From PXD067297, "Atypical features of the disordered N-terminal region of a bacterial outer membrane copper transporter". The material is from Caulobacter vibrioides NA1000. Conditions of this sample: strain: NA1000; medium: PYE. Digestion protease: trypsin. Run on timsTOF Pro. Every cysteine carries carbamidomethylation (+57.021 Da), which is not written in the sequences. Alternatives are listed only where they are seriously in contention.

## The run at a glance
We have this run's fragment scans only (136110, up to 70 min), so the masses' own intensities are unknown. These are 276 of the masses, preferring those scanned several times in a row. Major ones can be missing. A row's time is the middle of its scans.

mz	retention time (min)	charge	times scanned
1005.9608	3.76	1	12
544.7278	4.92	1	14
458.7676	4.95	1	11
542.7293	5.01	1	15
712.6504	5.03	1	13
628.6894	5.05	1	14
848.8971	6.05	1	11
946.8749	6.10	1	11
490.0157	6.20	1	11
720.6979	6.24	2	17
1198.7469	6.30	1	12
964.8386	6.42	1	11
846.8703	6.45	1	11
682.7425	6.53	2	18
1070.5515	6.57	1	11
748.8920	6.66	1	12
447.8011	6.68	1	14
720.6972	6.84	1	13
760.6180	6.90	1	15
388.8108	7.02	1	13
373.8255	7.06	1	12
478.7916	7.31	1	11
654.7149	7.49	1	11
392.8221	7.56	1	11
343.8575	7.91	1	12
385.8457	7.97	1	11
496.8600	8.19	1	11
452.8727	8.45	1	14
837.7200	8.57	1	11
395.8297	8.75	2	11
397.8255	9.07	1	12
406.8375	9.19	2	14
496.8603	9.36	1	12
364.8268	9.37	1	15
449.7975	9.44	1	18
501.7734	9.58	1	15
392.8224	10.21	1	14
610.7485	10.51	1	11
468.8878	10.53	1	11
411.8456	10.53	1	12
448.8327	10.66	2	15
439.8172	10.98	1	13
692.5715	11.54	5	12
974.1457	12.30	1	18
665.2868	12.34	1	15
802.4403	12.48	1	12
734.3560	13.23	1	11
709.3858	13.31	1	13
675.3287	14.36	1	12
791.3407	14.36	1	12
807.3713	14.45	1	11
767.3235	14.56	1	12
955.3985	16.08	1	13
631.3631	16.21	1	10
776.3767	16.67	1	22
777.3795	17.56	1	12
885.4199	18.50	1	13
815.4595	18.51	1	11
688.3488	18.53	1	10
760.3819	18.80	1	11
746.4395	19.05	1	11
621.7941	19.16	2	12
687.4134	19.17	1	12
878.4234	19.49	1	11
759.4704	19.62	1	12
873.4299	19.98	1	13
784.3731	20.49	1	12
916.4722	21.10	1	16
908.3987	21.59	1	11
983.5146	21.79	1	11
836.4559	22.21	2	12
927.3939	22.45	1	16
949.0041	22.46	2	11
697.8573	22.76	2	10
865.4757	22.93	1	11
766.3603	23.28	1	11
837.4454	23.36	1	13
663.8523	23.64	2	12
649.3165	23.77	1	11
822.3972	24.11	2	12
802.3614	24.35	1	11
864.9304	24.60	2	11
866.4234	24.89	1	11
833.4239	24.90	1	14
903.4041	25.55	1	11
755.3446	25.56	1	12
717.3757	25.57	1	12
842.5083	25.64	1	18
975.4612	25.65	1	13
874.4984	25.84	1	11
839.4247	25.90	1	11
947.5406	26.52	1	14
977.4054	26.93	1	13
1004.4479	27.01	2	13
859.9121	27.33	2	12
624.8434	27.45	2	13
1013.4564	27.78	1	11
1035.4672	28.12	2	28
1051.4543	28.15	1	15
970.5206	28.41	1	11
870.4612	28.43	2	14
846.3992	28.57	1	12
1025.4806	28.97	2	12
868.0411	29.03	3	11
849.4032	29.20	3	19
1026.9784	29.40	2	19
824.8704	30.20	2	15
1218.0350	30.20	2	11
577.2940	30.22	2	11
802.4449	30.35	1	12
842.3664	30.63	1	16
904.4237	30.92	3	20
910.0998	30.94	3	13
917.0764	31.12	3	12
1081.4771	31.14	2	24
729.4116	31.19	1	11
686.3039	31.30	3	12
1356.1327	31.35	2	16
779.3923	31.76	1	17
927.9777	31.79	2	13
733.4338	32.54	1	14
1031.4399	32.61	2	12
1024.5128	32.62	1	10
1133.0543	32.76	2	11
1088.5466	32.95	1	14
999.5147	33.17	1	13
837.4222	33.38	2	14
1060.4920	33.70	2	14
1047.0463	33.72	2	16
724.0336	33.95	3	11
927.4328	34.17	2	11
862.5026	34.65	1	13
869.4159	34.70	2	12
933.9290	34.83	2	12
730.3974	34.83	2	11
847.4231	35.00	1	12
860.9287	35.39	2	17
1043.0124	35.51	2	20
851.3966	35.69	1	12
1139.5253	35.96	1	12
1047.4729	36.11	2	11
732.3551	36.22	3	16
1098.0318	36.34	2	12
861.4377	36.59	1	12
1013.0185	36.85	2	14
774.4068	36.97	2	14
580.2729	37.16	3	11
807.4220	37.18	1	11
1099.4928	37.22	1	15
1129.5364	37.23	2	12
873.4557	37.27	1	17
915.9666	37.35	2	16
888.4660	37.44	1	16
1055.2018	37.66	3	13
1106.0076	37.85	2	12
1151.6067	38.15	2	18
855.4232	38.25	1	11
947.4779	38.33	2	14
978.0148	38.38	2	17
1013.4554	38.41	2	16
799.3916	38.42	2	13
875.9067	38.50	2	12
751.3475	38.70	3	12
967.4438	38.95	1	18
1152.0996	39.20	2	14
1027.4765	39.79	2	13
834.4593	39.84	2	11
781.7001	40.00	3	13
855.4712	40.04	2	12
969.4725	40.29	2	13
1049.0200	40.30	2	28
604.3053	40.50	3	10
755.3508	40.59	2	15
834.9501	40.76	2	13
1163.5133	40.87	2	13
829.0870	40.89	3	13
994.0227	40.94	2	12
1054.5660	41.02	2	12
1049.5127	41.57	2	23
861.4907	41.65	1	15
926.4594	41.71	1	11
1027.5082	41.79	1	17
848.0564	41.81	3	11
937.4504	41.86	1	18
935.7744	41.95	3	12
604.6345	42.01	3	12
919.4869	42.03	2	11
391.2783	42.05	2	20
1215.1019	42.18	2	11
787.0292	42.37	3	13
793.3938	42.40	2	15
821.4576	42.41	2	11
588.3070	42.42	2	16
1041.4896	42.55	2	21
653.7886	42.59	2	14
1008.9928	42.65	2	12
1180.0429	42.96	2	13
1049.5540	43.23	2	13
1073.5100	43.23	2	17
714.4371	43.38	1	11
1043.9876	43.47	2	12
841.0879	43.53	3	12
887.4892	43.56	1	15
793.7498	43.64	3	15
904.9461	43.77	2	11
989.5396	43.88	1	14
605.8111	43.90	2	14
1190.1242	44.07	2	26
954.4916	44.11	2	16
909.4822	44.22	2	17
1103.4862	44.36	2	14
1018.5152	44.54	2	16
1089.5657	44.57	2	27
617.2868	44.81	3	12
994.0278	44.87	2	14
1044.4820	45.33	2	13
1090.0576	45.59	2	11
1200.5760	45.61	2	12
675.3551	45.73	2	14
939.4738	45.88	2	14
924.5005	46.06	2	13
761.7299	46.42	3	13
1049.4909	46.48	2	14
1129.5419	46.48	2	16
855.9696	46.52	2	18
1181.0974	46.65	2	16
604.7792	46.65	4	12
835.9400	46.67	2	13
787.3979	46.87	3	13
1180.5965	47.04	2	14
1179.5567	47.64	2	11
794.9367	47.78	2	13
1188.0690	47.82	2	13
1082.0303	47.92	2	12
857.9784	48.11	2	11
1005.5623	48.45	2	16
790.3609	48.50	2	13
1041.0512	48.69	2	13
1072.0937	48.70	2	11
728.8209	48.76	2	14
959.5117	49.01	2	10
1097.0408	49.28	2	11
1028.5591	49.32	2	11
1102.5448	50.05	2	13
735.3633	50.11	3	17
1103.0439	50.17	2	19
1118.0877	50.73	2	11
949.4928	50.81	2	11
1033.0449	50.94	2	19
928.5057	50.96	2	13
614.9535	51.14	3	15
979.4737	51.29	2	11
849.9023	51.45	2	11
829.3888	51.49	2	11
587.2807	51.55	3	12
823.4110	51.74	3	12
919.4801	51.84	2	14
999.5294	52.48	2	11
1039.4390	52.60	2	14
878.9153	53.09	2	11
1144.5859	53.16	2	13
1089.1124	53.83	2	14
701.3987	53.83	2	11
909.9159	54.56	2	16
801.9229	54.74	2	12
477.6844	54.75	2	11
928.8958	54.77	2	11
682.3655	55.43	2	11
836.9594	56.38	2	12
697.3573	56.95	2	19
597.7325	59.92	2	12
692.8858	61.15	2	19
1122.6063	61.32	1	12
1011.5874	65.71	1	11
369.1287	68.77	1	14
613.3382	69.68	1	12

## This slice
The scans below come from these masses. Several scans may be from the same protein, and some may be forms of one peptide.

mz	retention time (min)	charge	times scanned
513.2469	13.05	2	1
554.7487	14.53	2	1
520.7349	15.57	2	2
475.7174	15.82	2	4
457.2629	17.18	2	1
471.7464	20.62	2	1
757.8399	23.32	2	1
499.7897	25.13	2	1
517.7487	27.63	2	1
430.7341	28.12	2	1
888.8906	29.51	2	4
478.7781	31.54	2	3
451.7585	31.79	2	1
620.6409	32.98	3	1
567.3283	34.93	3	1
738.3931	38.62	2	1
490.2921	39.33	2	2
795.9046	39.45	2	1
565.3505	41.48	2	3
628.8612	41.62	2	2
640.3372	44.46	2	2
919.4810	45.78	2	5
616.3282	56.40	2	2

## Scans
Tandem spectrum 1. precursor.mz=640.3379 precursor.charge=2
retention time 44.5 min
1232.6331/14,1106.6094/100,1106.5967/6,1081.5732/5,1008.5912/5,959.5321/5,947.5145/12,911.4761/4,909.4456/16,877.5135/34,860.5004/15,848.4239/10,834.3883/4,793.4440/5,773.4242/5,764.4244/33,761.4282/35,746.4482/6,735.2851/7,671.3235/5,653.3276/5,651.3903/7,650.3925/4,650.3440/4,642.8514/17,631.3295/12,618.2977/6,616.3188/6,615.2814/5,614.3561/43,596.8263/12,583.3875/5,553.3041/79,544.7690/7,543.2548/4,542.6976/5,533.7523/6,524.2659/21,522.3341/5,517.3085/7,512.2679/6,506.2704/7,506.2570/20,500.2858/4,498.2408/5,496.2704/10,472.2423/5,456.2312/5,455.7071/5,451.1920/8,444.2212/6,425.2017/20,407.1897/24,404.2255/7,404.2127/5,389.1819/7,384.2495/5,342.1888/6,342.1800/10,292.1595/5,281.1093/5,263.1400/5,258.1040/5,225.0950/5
What each peak is:
| m/z | ion |
|---|---|
| 496.2704 | y9-NH3++ |
| 498.2408 | b5-H2O |
| 553.3041 | y10++ |
| 596.8263 | y11++ |
| 631.3295 | precursor-H2O++ |
| 650.3925 | y6 |
| 764.4244 | y7 |
| 860.5004 | y8-NH3 |
| 877.5135 | y8 |
Hits:
* SSPMLNFSGVIK (confidence 0.90)
Source protein: Thioesterase superfamily protein (CCNA_02169, A0A0H3CA05)

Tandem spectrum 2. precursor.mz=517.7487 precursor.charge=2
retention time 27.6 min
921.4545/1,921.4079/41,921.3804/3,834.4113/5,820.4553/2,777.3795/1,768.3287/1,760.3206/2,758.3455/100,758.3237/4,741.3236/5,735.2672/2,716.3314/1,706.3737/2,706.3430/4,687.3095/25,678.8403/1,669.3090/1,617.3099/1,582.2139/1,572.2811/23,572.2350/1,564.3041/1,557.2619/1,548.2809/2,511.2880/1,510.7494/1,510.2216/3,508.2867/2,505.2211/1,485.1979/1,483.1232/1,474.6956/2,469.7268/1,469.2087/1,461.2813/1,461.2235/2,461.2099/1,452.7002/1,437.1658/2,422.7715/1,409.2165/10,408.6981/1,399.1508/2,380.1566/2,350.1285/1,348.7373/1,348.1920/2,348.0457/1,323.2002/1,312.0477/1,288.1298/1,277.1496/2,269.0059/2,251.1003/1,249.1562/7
What each peak is:
| m/z | ion |
|---|---|
| 249.1562 | a2 |
| 251.1003 | int YS |
| 277.1496 | b2 |
| 348.1920 | b3 |
| 409.2165 | y3 |
| 437.1658 | int ADYS |
| 452.7002 | y7-NH3++ |
| 461.2099 | y7++ |
| 572.2811 | y4 |
| 687.3095 | y5 |
| 741.3236 | y6-NH3 |
| 758.3455 | y6 |
| 921.4079 | y7 |
Hits:
* IYADYSFR (confidence 0.99)
Source protein: Creatinine amidohydrolase family protein (CCNA_03693, A0A0H3CFN8)

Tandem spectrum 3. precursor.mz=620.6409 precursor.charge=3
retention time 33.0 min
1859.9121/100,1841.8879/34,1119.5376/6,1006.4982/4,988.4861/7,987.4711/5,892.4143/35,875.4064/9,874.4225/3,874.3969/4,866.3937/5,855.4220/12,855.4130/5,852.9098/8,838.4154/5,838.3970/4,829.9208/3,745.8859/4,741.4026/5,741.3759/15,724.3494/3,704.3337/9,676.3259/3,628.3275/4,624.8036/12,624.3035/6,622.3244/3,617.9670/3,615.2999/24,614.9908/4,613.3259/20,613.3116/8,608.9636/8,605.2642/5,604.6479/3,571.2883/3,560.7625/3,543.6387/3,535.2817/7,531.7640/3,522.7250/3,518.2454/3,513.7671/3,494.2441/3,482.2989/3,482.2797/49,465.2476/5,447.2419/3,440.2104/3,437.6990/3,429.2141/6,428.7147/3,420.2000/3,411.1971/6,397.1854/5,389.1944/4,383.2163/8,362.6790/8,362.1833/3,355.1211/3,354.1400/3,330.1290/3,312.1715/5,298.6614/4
What each peak is:
| m/z | ion |
|---|---|
| 355.1211 | b4 |
| 362.6790 | y6-NH3++ |
| 383.2163 | y3 |
| 437.6990 | b9-H2O++ |
| 465.2476 | y4-NH3 |
| 482.2797 | y4 |
| 494.2441 | b10-H2O++ |
| 535.2817 | y9++ |
| 605.2642 | b6 |
| 613.3259 | y5 |
| 615.2999 | b12-H2O++ |
| 624.3035 | b12++ |
| 628.3275 | y11++ |
| 704.3337 | b7 |
| 724.3494 | y6-NH3 |
| 741.3759 | y6 |
| 838.3970 | y7-NH3 |
| 855.4220 | y7 |
| 874.3969 | b9-H2O |
| 892.4143 | b9 |
| 987.4711 | b10-H2O |
| 988.4861 | b10-NH3 |
| 1119.5376 | b11 |
| 1859.9121 | precursor |
Hits:
* (-17.03)-QGADLHVSTINQMVAHR (confidence 0.99)
Source protein: Aminotransferase class I family protein (CCNA_02244, A0A0H3C9C3)

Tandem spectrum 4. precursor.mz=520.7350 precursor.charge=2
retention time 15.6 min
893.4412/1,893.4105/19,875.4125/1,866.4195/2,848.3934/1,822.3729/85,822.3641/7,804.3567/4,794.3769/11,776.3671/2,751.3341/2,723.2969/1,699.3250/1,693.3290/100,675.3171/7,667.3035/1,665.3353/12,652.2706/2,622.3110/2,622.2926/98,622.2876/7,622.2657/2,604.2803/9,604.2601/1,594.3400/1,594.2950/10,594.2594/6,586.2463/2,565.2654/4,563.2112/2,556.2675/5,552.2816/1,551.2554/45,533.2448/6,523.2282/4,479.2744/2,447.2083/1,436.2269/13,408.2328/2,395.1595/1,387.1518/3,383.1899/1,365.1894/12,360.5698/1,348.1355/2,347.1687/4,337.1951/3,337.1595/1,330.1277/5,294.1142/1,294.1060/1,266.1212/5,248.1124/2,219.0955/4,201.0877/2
What each peak is:
| m/z | ion |
|---|---|
| 201.0877 | y2-H2O |
| 219.0955 | y2 |
| 248.1124 | b3-H2O |
| 266.1212 | b3 |
| 330.1277 | y3-H2O |
| 337.1951 | a4 |
| 347.1687 | b8++ |
| 348.1355 | y3 |
| 365.1894 | b4 |
| 387.1518 | int DAAE |
| 408.2328 | a5 |
| 436.2269 | b5 |
| 447.2083 | b10++ |
| 533.2448 | b6-H2O |
| 551.2554 | b6 |
| 594.2950 | a7 |
| 604.2803 | b7-H2O |
| 622.2926 | b7 |
| 665.3353 | a8 |
| 675.3171 | b8-H2O |
| 693.3290 | b8 |
| 794.3769 | a9 |
| 804.3567 | b9-H2O |
| 822.3729 | b9 |
| 893.4105 | b10 |
Hits:
* HGAVADAAEAE (confidence 0.99)
Source protein: ASC-1 homology domain protein (CCNA_00804, A0A0H3C5L6)

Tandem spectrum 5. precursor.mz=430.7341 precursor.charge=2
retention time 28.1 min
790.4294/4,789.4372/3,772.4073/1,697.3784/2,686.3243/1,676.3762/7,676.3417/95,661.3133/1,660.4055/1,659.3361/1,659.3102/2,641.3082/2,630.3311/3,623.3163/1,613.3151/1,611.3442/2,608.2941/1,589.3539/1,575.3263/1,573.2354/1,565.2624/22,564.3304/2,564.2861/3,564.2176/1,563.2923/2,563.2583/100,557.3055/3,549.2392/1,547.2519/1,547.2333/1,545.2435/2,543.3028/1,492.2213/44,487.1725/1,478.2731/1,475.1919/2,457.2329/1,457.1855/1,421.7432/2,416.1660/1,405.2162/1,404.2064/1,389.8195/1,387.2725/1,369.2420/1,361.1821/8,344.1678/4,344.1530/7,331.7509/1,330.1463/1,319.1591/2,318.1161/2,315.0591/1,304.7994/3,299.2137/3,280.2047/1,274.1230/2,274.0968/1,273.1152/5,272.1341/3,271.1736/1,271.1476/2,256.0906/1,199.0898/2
What each peak is:
| m/z | ion |
|---|---|
| 272.1341 | y2-H2O |
| 273.1152 | y2-NH3 |
| 274.1230 | int AMA |
| 344.1530 | y3-NH3 |
| 361.1821 | y3 |
| 475.1919 | y4-NH3 |
| 492.2213 | y4 |
| 545.2435 | y5-H2O |
| 563.2583 | y5 |
| 659.3102 | y6-NH3 |
| 676.3417 | y6 |
Hits:
* ALLAMADR (confidence 0.99)
Source protein: Aminotransferase class I family protein (CCNA_02244, A0A0H3C9C3)

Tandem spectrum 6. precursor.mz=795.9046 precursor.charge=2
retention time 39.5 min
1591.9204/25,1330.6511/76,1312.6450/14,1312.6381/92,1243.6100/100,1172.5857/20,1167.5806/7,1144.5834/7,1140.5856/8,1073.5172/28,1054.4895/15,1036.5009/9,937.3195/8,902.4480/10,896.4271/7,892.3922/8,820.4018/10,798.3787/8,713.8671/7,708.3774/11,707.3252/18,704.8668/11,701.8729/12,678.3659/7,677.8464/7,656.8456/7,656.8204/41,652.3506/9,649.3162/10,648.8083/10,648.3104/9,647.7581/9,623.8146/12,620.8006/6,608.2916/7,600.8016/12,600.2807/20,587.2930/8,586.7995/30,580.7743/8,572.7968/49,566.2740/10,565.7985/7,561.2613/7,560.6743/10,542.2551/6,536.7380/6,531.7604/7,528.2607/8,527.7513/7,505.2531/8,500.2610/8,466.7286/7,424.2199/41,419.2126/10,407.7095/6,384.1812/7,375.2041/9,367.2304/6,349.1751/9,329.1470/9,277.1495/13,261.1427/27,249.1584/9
What each peak is:
| m/z | ion |
|---|---|
| 249.1584 | a2 |
| 261.1427 | y2 |
| 277.1495 | b2 |
| 375.2041 | int FLN |
| 419.2126 | y4 |
| 424.2199 | b3 |
| 527.7513 | y11++ |
| 528.2607 | b10-H2O++ |
| 586.7995 | b11++ |
| 648.8083 | y13-H2O++ |
| 649.3162 | y13-NH3++ |
| 656.8204 | b13-H2O++ |
| 708.3774 | b6 |
| 713.8671 | b14-NH3++ |
| 902.4480 | b8 |
| 1036.5009 | y11-H2O |
| 1054.4895 | y11 |
| 1073.5172 | b10 |
| 1144.5834 | a11 |
| 1167.5806 | y12 |
| 1172.5857 | b11 |
| 1243.6100 | b12 |
| 1312.6450 | b13-H2O |
| 1330.6511 | b13 |
Hits:
* IYFLNGHGGNVASIE (confidence 0.90)
Source protein: Creatinine amidohydrolase family protein (CCNA_03693, A0A0H3CFN8)

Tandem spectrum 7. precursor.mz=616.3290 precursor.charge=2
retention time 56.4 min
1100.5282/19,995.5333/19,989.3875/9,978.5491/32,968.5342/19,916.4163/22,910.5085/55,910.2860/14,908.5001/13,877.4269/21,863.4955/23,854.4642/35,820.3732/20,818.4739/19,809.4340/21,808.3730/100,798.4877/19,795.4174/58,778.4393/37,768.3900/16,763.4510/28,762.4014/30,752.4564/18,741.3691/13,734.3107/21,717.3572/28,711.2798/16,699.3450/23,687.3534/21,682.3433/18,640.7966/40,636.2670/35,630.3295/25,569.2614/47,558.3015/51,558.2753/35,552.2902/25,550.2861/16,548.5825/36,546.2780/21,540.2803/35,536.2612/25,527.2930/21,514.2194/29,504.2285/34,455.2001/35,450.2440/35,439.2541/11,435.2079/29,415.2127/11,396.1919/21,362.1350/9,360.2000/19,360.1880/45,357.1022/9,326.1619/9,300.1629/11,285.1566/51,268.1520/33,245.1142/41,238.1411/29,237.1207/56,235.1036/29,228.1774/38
What each peak is:
| m/z | ion |
|---|---|
| 237.1207 | y2 |
| 550.2861 | b5-NH3 |
| 682.3433 | b6 |
| 762.4014 | y7 |
| 795.4174 | b7 |
| 908.5001 | b8 |
| 995.5333 | b9 |
Hits:
* LLDQPDILSFA (confidence 0.75)
Source protein: Aminotransferase class I family protein (CCNA_02244, A0A0H3C9C3), if the peptide is right

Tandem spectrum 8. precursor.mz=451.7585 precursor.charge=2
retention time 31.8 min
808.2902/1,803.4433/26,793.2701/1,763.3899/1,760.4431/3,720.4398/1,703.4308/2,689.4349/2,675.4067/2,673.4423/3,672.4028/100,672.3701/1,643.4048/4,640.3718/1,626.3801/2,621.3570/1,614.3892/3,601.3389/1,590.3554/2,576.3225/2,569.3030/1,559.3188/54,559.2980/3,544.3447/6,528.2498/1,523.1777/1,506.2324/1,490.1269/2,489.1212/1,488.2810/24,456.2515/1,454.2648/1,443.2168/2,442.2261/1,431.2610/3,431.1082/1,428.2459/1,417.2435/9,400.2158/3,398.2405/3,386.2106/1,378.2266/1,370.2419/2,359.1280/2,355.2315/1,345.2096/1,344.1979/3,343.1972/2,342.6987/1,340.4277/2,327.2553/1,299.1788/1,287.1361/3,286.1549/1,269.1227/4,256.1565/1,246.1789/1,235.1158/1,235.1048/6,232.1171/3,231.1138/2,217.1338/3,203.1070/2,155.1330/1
What each peak is:
| m/z | ion |
|---|---|
| 231.1138 | b2 |
| 287.1361 | y2-NH3 |
| 344.1979 | b3 |
| 400.2158 | y3-NH3 |
| 417.2435 | y3 |
| 488.2810 | y4 |
| 559.3188 | y5 |
| 672.4028 | y6 |
| 803.4433 | y7 |
Hits:
* VMLAALER (confidence 0.99)
Source protein: Aminotransferase class I family protein (CCNA_02244, A0A0H3C9C3)

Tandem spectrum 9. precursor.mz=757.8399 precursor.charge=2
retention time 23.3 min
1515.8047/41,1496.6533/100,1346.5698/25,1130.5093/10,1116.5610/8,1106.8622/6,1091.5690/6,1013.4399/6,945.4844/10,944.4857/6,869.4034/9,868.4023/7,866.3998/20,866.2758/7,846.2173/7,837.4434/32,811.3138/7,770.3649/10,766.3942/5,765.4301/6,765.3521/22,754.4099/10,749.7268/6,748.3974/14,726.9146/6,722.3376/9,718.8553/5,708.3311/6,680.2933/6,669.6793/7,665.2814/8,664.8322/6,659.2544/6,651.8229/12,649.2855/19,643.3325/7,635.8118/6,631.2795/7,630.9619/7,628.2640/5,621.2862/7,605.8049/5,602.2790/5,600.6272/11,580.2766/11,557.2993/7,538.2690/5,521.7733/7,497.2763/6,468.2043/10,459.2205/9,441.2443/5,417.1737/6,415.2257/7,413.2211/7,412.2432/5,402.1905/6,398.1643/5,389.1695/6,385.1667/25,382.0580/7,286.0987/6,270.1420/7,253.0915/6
What each peak is:
| m/z | ion |
|---|---|
| 270.1420 | b3 |
| 385.1667 | b4 |
| 389.1695 | int ATDT |
| 468.2043 | b5-H2O |
| 580.2766 | y4 |
| 621.2862 | a6 |
| 631.2795 | b6-H2O |
| 649.2855 | b6 |
| 665.2814 | y11-NH3++ |
| 708.3311 | y5 |
| 765.3521 | y6 |
| 866.3998 | y7 |
| 1130.5093 | y9 |
| 1346.5698 | y11 |
Hits:
* PATDTYTGQFEER (confidence 0.99)
Source protein: ASC-1 homology domain protein (CCNA_00804, A0A0H3C5L6)

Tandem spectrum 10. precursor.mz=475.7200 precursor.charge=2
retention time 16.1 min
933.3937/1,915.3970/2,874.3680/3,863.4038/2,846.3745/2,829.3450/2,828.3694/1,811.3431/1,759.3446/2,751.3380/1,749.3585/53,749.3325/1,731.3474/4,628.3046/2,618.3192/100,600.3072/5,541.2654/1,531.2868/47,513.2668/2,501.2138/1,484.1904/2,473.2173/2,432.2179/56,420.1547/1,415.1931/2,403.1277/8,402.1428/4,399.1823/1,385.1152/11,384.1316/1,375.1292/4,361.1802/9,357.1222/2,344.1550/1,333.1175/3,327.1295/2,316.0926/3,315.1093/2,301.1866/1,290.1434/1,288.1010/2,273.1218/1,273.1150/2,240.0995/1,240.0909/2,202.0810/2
What each peak is:
| m/z | ion |
|---|---|
| 202.0810 | b2 |
| 273.1218 | y2-NH3 |
| 290.1434 | y2 |
| 315.1093 | b3-H2O |
| 316.0926 | b3-NH3 |
| 333.1175 | b3 |
| 344.1550 | y3-NH3 |
| 361.1802 | y3 |
| 402.1428 | b4-H2O |
| 403.1277 | b4-NH3 |
| 415.1931 | y4-NH3 |
| 420.1547 | b4 |
| 432.2179 | y4 |
| 501.2138 | b5-H2O |
| 531.2868 | y5 |
| 600.3072 | y6-H2O |
| 618.3192 | y6 |
| 731.3474 | y7-H2O |
| 749.3585 | y7 |
| 846.3745 | y8-NH3 |
| 863.4038 | y8 |
Hits:
* SNMSVAADR (confidence 0.99)
Source protein: ASC-1 homology domain protein (CCNA_00804, A0A0H3C5L6)

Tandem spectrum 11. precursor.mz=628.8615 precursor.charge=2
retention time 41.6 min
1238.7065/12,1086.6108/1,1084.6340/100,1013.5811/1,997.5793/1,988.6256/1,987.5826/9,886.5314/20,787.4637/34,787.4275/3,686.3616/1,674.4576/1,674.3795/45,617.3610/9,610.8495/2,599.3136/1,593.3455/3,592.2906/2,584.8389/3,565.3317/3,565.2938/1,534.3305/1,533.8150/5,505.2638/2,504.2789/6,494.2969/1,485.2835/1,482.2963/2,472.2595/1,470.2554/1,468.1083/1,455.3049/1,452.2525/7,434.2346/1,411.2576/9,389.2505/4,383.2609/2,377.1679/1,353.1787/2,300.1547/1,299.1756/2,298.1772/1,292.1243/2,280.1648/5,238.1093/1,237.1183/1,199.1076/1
What each peak is:
| m/z | ion |
|---|---|
| 199.1076 | int TP |
| 280.1648 | int PTV-H2O |
| 298.1772 | int PTV |
| 300.1547 | int TPT |
| 353.1787 | b4-H2O |
| 389.2505 | y3 |
| 411.2576 | int PTVL |
| 452.2525 | b5-H2O |
| 470.2554 | b5 |
| 485.2835 | y9-H2O++ |
| 494.2969 | y9++ |
| 504.2789 | y4 |
| 533.8150 | y10-H2O++ |
| 565.3317 | b6-H2O |
| 584.8389 | y11-NH3++ |
| 593.3455 | y11++ |
| 617.3610 | y5 |
| 674.3795 | y6 |
| 787.4637 | y7 |
| 886.5314 | y8 |
| 987.5826 | y9 |
| 1084.6340 | y10 |
Hits:
* ATPTVLGLDITR (confidence 0.99)
Source protein: Aminotransferase class I family protein (CCNA_02244, A0A0H3C9C3)

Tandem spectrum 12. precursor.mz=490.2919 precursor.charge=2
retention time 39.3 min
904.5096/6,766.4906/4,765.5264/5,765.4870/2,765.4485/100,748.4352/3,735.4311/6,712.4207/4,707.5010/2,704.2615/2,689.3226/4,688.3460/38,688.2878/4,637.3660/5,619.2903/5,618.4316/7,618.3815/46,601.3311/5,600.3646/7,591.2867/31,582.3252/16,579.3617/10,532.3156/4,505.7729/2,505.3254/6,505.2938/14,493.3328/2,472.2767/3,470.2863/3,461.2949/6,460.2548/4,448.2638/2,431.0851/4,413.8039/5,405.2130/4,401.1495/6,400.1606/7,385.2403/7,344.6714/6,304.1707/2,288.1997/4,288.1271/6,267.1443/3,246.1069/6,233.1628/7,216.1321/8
What each peak is:
| m/z | ion |
|---|---|
| 216.1321 | y2-H2O |
| 505.2938 | y5 |
| 532.3156 | b5 |
| 600.3646 | y6-H2O |
| 618.3815 | y6 |
| 748.4352 | y7-NH3 |
| 765.4485 | y7 |
Hits:
* TLFLGTLSK (confidence 0.95)
Source protein: Aminotransferase class I family protein (CCNA_02244, A0A0H3C9C3)

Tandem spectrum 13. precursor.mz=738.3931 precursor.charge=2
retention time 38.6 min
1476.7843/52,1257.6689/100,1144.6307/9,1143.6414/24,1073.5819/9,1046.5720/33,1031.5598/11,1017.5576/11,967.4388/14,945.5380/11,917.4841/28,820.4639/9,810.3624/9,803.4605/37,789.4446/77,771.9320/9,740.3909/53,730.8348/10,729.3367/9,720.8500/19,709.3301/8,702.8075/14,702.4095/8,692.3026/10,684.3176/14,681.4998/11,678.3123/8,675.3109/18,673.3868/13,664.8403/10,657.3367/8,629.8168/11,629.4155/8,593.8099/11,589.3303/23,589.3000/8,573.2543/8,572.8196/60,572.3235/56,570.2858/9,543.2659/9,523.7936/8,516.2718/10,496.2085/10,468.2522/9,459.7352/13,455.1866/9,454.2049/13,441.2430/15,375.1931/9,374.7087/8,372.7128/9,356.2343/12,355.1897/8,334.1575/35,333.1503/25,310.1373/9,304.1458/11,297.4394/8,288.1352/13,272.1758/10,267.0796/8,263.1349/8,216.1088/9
What each peak is:
| m/z | ion |
|---|---|
| 333.1503 | b3 |
| 375.1931 | y3 |
| 523.7936 | y10++ |
| 572.3235 | y11++ |
| 589.3303 | y5 |
| 702.4095 | y6 |
| 789.4446 | y7 |
| 945.5380 | y9 |
| 1046.5720 | y10 |
| 1143.6414 | y11 |
| 1257.6689 | y12 |
Hits:
* FANPTGVSLTLAER (confidence 0.99)
Source protein: Aminotransferase class I family protein (CCNA_02244, A0A0H3C9C3)

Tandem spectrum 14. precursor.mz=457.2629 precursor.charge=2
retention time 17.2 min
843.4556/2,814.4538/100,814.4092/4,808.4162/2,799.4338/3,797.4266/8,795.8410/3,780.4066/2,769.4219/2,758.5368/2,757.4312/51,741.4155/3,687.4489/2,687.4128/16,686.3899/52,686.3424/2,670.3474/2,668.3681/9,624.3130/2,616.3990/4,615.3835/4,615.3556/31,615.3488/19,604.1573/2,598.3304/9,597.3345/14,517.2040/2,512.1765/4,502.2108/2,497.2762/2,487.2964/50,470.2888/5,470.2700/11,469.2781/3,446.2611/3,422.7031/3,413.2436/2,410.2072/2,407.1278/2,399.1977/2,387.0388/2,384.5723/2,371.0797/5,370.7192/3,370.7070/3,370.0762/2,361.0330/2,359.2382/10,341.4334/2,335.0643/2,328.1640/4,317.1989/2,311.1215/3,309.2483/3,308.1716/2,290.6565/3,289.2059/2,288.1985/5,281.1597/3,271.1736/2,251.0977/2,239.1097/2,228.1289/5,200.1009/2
What each peak is:
| m/z | ion |
|---|---|
| 200.1009 | int AQ |
| 271.1736 | y2-NH3 |
| 281.1597 | b4-H2O |
| 288.1985 | y2 |
| 359.2382 | y3 |
| 370.7070 | y7-NH3++ |
| 399.1977 | int AAQQ |
| 410.2072 | b5-NH3 |
| 470.2700 | y4-NH3 |
| 487.2964 | y4 |
| 598.3304 | y5-NH3 |
| 615.3556 | y5 |
| 686.3899 | y6 |
| 757.4312 | y7 |
| 797.4266 | y8-NH3 |
| 814.4538 | y8 |
Hits:
* VGAAQQALR (confidence 0.99)
Source protein: DNA-directed DNA polymerase (CCNA_03867, A0A0H3CCP5)

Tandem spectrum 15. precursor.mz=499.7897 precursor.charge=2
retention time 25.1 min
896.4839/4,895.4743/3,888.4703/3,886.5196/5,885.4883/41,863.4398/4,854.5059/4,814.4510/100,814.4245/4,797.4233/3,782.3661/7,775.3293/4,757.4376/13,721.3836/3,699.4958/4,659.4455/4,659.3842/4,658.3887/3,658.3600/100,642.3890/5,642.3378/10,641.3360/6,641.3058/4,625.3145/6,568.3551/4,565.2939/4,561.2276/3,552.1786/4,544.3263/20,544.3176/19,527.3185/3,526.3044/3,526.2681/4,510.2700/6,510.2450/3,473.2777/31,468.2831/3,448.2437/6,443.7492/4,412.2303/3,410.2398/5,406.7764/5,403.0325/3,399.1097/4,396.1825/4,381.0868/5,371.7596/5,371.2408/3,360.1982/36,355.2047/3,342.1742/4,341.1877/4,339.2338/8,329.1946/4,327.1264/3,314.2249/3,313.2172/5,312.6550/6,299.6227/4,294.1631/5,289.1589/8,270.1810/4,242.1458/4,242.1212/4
What each peak is:
| m/z | ion |
|---|---|
| 242.1458 | b3 |
| 289.1589 | y2 |
| 342.1742 | int AGVN |
| 360.1982 | y3 |
| 473.2777 | y4 |
| 526.3044 | b6 |
| 544.3176 | y5 |
| 641.3360 | y6-NH3 |
| 658.3600 | y6 |
| 757.4376 | y7 |
| 797.4233 | y8-NH3 |
| 814.4510 | y8 |
| 885.4883 | y9 |
Hits:
* LAGVNALANR (confidence 0.99)
Source protein: Creatinine amidohydrolase family protein (CCNA_03693, A0A0H3CFN8)

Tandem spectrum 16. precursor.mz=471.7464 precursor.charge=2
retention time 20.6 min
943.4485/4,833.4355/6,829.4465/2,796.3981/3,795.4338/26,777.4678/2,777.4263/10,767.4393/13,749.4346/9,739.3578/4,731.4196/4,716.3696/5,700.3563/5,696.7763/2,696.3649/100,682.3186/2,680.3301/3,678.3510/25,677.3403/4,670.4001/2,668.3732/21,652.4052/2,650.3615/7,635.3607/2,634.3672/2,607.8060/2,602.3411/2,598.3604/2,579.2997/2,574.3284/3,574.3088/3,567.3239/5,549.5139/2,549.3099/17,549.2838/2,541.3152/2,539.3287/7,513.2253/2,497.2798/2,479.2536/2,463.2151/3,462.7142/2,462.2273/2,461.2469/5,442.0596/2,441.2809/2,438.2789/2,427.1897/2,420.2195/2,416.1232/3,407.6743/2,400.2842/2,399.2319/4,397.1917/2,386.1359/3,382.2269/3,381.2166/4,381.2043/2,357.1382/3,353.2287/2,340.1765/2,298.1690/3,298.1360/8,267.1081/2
What each peak is:
| m/z | ion |
|---|---|
| 298.1360 | int PAE |
| 340.1765 | b6-NH3++ |
| 399.2319 | b3 |
| 438.2789 | int LRPA |
| 479.2536 | b4-NH3 |
| 539.3287 | a5 |
| 549.3099 | b5-H2O |
| 567.3239 | b5 |
| 668.3732 | a6 |
| 678.3510 | b6-H2O |
| 696.3649 | b6 |
| 700.3563 | y6 |
| 767.4393 | a7 |
| 777.4263 | b7-H2O |
| 795.4338 | b7 |
Hits:
* ELRPAEVE (confidence 0.99)
Source protein: Dual-specificity RNA pseudouridine synthase RluF (CCNA_00898, A0A0H3C4W2)

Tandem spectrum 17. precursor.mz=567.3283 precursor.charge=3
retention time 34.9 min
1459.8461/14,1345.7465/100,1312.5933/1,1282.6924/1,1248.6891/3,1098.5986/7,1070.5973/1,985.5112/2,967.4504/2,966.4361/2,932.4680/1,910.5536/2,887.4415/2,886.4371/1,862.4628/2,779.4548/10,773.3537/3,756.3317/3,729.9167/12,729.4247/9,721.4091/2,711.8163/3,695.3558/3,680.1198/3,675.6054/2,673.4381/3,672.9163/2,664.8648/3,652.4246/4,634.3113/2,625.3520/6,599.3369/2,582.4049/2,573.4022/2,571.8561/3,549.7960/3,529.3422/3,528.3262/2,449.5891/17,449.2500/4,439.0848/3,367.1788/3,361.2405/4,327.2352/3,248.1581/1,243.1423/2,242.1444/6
What each peak is:
| m/z | ion |
|---|---|
| 248.1581 | y2 |
| 361.2405 | y3 |
| 573.4022 | y5 |
| 664.8648 | y12-NH3++ |
| 721.4091 | y13-NH3++ |
| 729.9167 | y13++ |
| 779.4548 | y14++ |
| 1248.6891 | y11 |
| 1345.7465 | y12 |
Hits:
* AAVLPSRPGYDLVITK (confidence 0.90)
Source protein: Thiamine-monophosphate kinase (thiL, Q9A8J2)

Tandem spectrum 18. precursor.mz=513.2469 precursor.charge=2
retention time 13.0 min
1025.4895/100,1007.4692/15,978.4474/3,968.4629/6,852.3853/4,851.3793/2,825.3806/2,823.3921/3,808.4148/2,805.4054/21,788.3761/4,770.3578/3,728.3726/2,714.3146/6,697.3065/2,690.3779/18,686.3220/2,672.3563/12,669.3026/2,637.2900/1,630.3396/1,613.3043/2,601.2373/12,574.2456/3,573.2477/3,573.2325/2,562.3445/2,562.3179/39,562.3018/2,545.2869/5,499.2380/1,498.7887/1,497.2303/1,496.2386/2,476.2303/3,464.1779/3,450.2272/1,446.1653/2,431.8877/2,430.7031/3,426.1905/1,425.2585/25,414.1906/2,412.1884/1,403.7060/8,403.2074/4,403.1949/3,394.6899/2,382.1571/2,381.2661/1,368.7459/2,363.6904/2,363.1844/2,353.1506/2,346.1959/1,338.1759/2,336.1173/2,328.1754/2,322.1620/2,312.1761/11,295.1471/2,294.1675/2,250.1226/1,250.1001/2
What each peak is:
| m/z | ion |
|---|---|
| 294.1675 | y2-H2O |
| 295.1471 | y2-NH3 |
| 312.1761 | y2 |
| 336.1173 | b3 |
| 394.6899 | y6-NH3++ |
| 403.2074 | y6++ |
| 425.2585 | y3 |
| 426.1905 | b7++ |
| 446.1653 | b4-H2O |
| 464.1779 | b4 |
| 476.2303 | y7-NH3++ |
| 545.2869 | y4-NH3 |
| 562.3179 | y4 |
| 601.2373 | b5 |
| 686.3220 | a6 |
| 690.3779 | y5 |
| 714.3146 | b6 |
| 788.3761 | y6-NH3 |
| 805.4054 | y6 |
| 851.3793 | b7 |
| 968.4629 | y7 |
| 1025.4895 | precursor |
Hits:
* GYDQHLHR (confidence 0.99)
Source protein: Aminotransferase class I family protein (CCNA_02244, A0A0H3C9C3)

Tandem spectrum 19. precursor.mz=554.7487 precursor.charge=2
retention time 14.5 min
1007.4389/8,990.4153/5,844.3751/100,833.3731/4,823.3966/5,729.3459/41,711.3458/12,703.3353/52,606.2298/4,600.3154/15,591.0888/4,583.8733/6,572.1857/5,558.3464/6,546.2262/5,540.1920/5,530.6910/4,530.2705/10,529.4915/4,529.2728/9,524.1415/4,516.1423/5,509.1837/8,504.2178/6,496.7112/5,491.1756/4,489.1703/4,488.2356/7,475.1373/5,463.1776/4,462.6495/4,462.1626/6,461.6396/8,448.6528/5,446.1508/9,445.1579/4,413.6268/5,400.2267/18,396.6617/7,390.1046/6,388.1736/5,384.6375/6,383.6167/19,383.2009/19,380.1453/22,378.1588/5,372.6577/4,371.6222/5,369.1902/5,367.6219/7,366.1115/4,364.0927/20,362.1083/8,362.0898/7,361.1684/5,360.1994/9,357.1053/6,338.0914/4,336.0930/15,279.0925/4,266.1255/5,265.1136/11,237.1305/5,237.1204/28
What each peak is:
| m/z | ion |
|---|---|
| 237.1204 | a2 |
| 265.1136 | b2 |
| 380.1453 | b3 |
| 383.2009 | y3-NH3 |
| 400.2267 | y3 |
| 491.1756 | b4-H2O |
| 504.2178 | y8++ |
| 509.1837 | b4 |
| 529.2728 | y4 |
| 546.2262 | precursor-NH3++ |
| 600.3154 | y5 |
| 711.3458 | y6-H2O |
| 729.3459 | y6 |
| 844.3751 | y7 |
| 990.4153 | y8-NH3 |
| 1007.4389 | y8 |
Hits:
* TYDEAEPQR (confidence 0.99)
Source protein: Dual-specificity RNA pseudouridine synthase RluF (CCNA_00898, A0A0H3C4W2)

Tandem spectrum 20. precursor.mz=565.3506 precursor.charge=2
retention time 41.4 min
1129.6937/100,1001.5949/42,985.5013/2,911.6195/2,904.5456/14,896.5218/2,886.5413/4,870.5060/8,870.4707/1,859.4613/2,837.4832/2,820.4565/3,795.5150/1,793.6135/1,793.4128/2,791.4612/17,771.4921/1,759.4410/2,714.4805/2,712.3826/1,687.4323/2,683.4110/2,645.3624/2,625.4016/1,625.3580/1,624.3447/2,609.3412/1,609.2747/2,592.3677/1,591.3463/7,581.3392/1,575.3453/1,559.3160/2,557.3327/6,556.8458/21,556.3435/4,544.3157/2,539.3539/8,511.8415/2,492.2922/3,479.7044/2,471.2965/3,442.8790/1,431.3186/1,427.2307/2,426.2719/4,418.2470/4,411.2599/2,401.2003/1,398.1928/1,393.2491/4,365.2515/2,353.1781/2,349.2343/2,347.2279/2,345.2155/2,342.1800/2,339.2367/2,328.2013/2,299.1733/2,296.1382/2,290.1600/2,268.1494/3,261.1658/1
What each peak is:
| m/z | ion |
|---|---|
| 339.2367 | b3 |
| 347.2279 | y3 |
| 411.2599 | int PLSL |
| 426.2719 | b4 |
| 492.2922 | b9++ |
| 539.3539 | b5 |
| 556.3435 | precursor-H2O++ |
| 556.8458 | precursor-NH3++ |
| 591.3463 | y5 |
| 791.4612 | y7 |
| 870.5060 | b8 |
| 886.5413 | y8-H2O |
| 904.5456 | y8 |
| 1001.5949 | y9 |
| 1129.6937 | precursor |
Hits:
* KPLSLPFSLK (confidence 0.99)
Source protein: YceI/cytochrome b561 periplasmic protein (CCNA_03502, A0A0H3CF39)

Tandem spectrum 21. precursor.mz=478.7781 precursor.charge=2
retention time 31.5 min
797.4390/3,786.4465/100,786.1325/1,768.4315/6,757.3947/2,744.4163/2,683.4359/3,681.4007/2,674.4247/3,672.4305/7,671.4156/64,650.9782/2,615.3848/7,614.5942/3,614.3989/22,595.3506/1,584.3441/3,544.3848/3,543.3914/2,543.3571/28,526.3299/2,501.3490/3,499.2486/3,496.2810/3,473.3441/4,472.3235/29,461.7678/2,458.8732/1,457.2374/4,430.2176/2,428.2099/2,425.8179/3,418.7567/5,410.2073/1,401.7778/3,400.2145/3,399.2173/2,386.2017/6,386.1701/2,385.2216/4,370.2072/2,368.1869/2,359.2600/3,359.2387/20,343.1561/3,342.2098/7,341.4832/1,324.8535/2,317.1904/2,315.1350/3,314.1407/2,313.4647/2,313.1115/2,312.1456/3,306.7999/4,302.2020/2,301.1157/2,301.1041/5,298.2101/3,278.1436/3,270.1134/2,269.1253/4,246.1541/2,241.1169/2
What each peak is:
| m/z | ion |
|---|---|
| 246.1541 | y2 |
| 298.2101 | int ALL |
| 342.2098 | y3-NH3 |
| 343.1561 | b4 |
| 359.2387 | y3 |
| 472.3235 | y4 |
| 526.3299 | y5-NH3 |
| 543.3571 | y5 |
| 614.3989 | y6 |
| 671.4156 | y7 |
| 768.4315 | y8-H2O |
| 786.4465 | y8 |
Hits:
* GIDGAALLAR (confidence 0.99)
Source protein: Aminotransferase class I family protein (CCNA_02244, A0A0H3C9C3)

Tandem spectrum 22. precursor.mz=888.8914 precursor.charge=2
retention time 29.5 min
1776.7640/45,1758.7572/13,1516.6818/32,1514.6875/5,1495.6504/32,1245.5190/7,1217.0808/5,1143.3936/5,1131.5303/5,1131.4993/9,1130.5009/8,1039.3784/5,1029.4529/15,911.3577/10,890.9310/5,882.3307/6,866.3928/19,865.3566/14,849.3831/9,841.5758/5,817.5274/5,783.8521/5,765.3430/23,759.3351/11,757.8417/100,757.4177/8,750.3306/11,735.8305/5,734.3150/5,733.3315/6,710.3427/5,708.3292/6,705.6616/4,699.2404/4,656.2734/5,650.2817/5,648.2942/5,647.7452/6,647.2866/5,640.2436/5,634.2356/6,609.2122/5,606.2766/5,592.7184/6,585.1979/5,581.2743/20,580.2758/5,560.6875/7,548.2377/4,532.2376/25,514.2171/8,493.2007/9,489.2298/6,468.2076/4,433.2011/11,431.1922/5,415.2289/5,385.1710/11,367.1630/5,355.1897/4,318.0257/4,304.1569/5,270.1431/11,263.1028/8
Relative to scan 9, this peptide measures about 262.10 Da heavier. The peaks in common include scan 9's y4, y5, y6, y7 and y9. Moved by the same mass: scan 9's b3 to 532.2376 (b5 here).
What each peak is:
| m/z | ion |
|---|---|
| 263.1028 | b2 |
| 270.1431 | int PAT |
| 304.1569 | y2 |
| 385.1710 | int DPAT |
| 431.1922 | b4 |
| 433.2011 | y3 |
| 514.2171 | b5-H2O |
| 532.2376 | b5 |
| 580.2758 | y4 |
| 708.3292 | y5 |
| 757.8417 | y13++ |
| 765.3430 | y6 |
| 849.3831 | y7-NH3 |
| 866.3928 | y7 |
| 911.3577 | b8 |
| 1029.4529 | y8 |
| 1130.5009 | y9 |
| 1131.4993 | y9 13C |
| 1245.5190 | y10 |
| 1514.6875 | y13 |
| 1776.7640 | precursor |
Hits:
* FDPATDTYTGQFEER (confidence 0.99)
Source protein: ASC-1 homology domain protein (CCNA_00804, A0A0H3C5L6)

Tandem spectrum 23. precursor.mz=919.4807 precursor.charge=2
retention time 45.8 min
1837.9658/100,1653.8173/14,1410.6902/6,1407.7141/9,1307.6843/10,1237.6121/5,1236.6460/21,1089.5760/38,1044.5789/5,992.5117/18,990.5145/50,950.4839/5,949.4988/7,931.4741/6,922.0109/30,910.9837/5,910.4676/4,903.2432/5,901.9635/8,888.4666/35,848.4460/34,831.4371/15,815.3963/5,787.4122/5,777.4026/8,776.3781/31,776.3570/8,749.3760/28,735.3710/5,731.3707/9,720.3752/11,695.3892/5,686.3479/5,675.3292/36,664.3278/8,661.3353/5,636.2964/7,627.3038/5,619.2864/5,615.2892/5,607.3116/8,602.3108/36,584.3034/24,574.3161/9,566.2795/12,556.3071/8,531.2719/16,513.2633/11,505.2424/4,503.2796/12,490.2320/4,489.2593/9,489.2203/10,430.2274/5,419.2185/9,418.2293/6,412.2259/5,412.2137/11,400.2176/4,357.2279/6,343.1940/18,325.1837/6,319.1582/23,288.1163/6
What each peak is: no assignments
Hits: none found

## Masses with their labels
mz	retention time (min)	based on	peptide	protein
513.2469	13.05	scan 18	GYDQHLHR	Aminotransferase class I family protein (A0A0H3C9C3)
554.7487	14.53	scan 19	TYDEAEPQR	Dual-specificity RNA pseudouridine synthase RluF (A0A0H3C4W2)
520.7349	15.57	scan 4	HGAVADAAEAE	ASC-1 homology domain protein (A0A0H3C5L6)
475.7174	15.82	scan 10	SNMSVAADR	ASC-1 homology domain protein (A0A0H3C5L6)
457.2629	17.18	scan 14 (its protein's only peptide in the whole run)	VGAAQQALR	DNA-directed DNA polymerase (A0A0H3CCP5) (rests on one peptide)
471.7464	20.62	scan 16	ELRPAEVE	Dual-specificity RNA pseudouridine synthase RluF (A0A0H3C4W2)
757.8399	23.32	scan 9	PATDTYTGQFEER	ASC-1 homology domain protein (A0A0H3C5L6)
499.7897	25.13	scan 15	LAGVNALANR	Creatinine amidohydrolase family protein (A0A0H3CFN8)
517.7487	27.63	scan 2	IYADYSFR	Creatinine amidohydrolase family protein (A0A0H3CFN8)
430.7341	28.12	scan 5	ALLAMADR	Aminotransferase class I family protein (A0A0H3C9C3)
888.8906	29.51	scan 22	FDPATDTYTGQFEER	ASC-1 homology domain protein (A0A0H3C5L6)
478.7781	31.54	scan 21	GIDGAALLAR	Aminotransferase class I family protein (A0A0H3C9C3)
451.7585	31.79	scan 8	VMLAALER	Aminotransferase class I family protein (A0A0H3C9C3)
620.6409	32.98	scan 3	(-17.03)-QGADLHVSTINQMVAHR	Aminotransferase class I family protein (A0A0H3C9C3)
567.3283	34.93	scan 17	AAVLPSRPGYDLVITK	thiL
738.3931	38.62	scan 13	FANPTGVSLTLAER	Aminotransferase class I family protein (A0A0H3C9C3)
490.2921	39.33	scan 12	TLFLGTLSK	Aminotransferase class I family protein (A0A0H3C9C3)
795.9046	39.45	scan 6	IYFLNGHGGNVASIE	Creatinine amidohydrolase family protein (A0A0H3CFN8)
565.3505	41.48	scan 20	KPLSLPFSLK	YceI/cytochrome b561 periplasmic protein (A0A0H3CF39)
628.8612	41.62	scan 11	ATPTVLGLDITR	Aminotransferase class I family protein (A0A0H3C9C3)
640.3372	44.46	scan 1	SSPMLNFSGVIK	Thioesterase superfamily protein (A0A0H3CA05)
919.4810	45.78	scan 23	not assigned	-
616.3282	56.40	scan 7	LLDQPDILSFA (uncertain)	Aminotransferase class I family protein (A0A0H3C9C3), if the peptide is right

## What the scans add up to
- Scans 2, 6 and 15: 3 peptides of Creatinine amidohydrolase family protein (CCNA_03693, A0A0H3CFN8). These scans cover residues 106-120, 126-133 and 149-158 of its 251 residues.
- Scans 3, 5, 8, 11, 12, 13, 18 and 21: 8 peptides of Aminotransferase class I family protein (CCNA_02244, A0A0H3C9C3). These scans cover residues 196-209, 211-218, 238-249, 258-266, 292-308, 313-320, 331-338 and 362-371 of its 425 residues. Scan 7 may belong here too.
- Scans 4, 9, 10 and 22: 4 peptides of ASC-1 homology domain protein (CCNA_00804, A0A0H3C5L6). These scans cover residues 43-57 and 128-147 of its 161 residues.
- Scans 16 and 19: 2 peptides of Dual-specificity RNA pseudouridine synthase RluF (CCNA_00898, A0A0H3C4W2). These scans cover residues 6-14 and 183-190 of its 255 residues.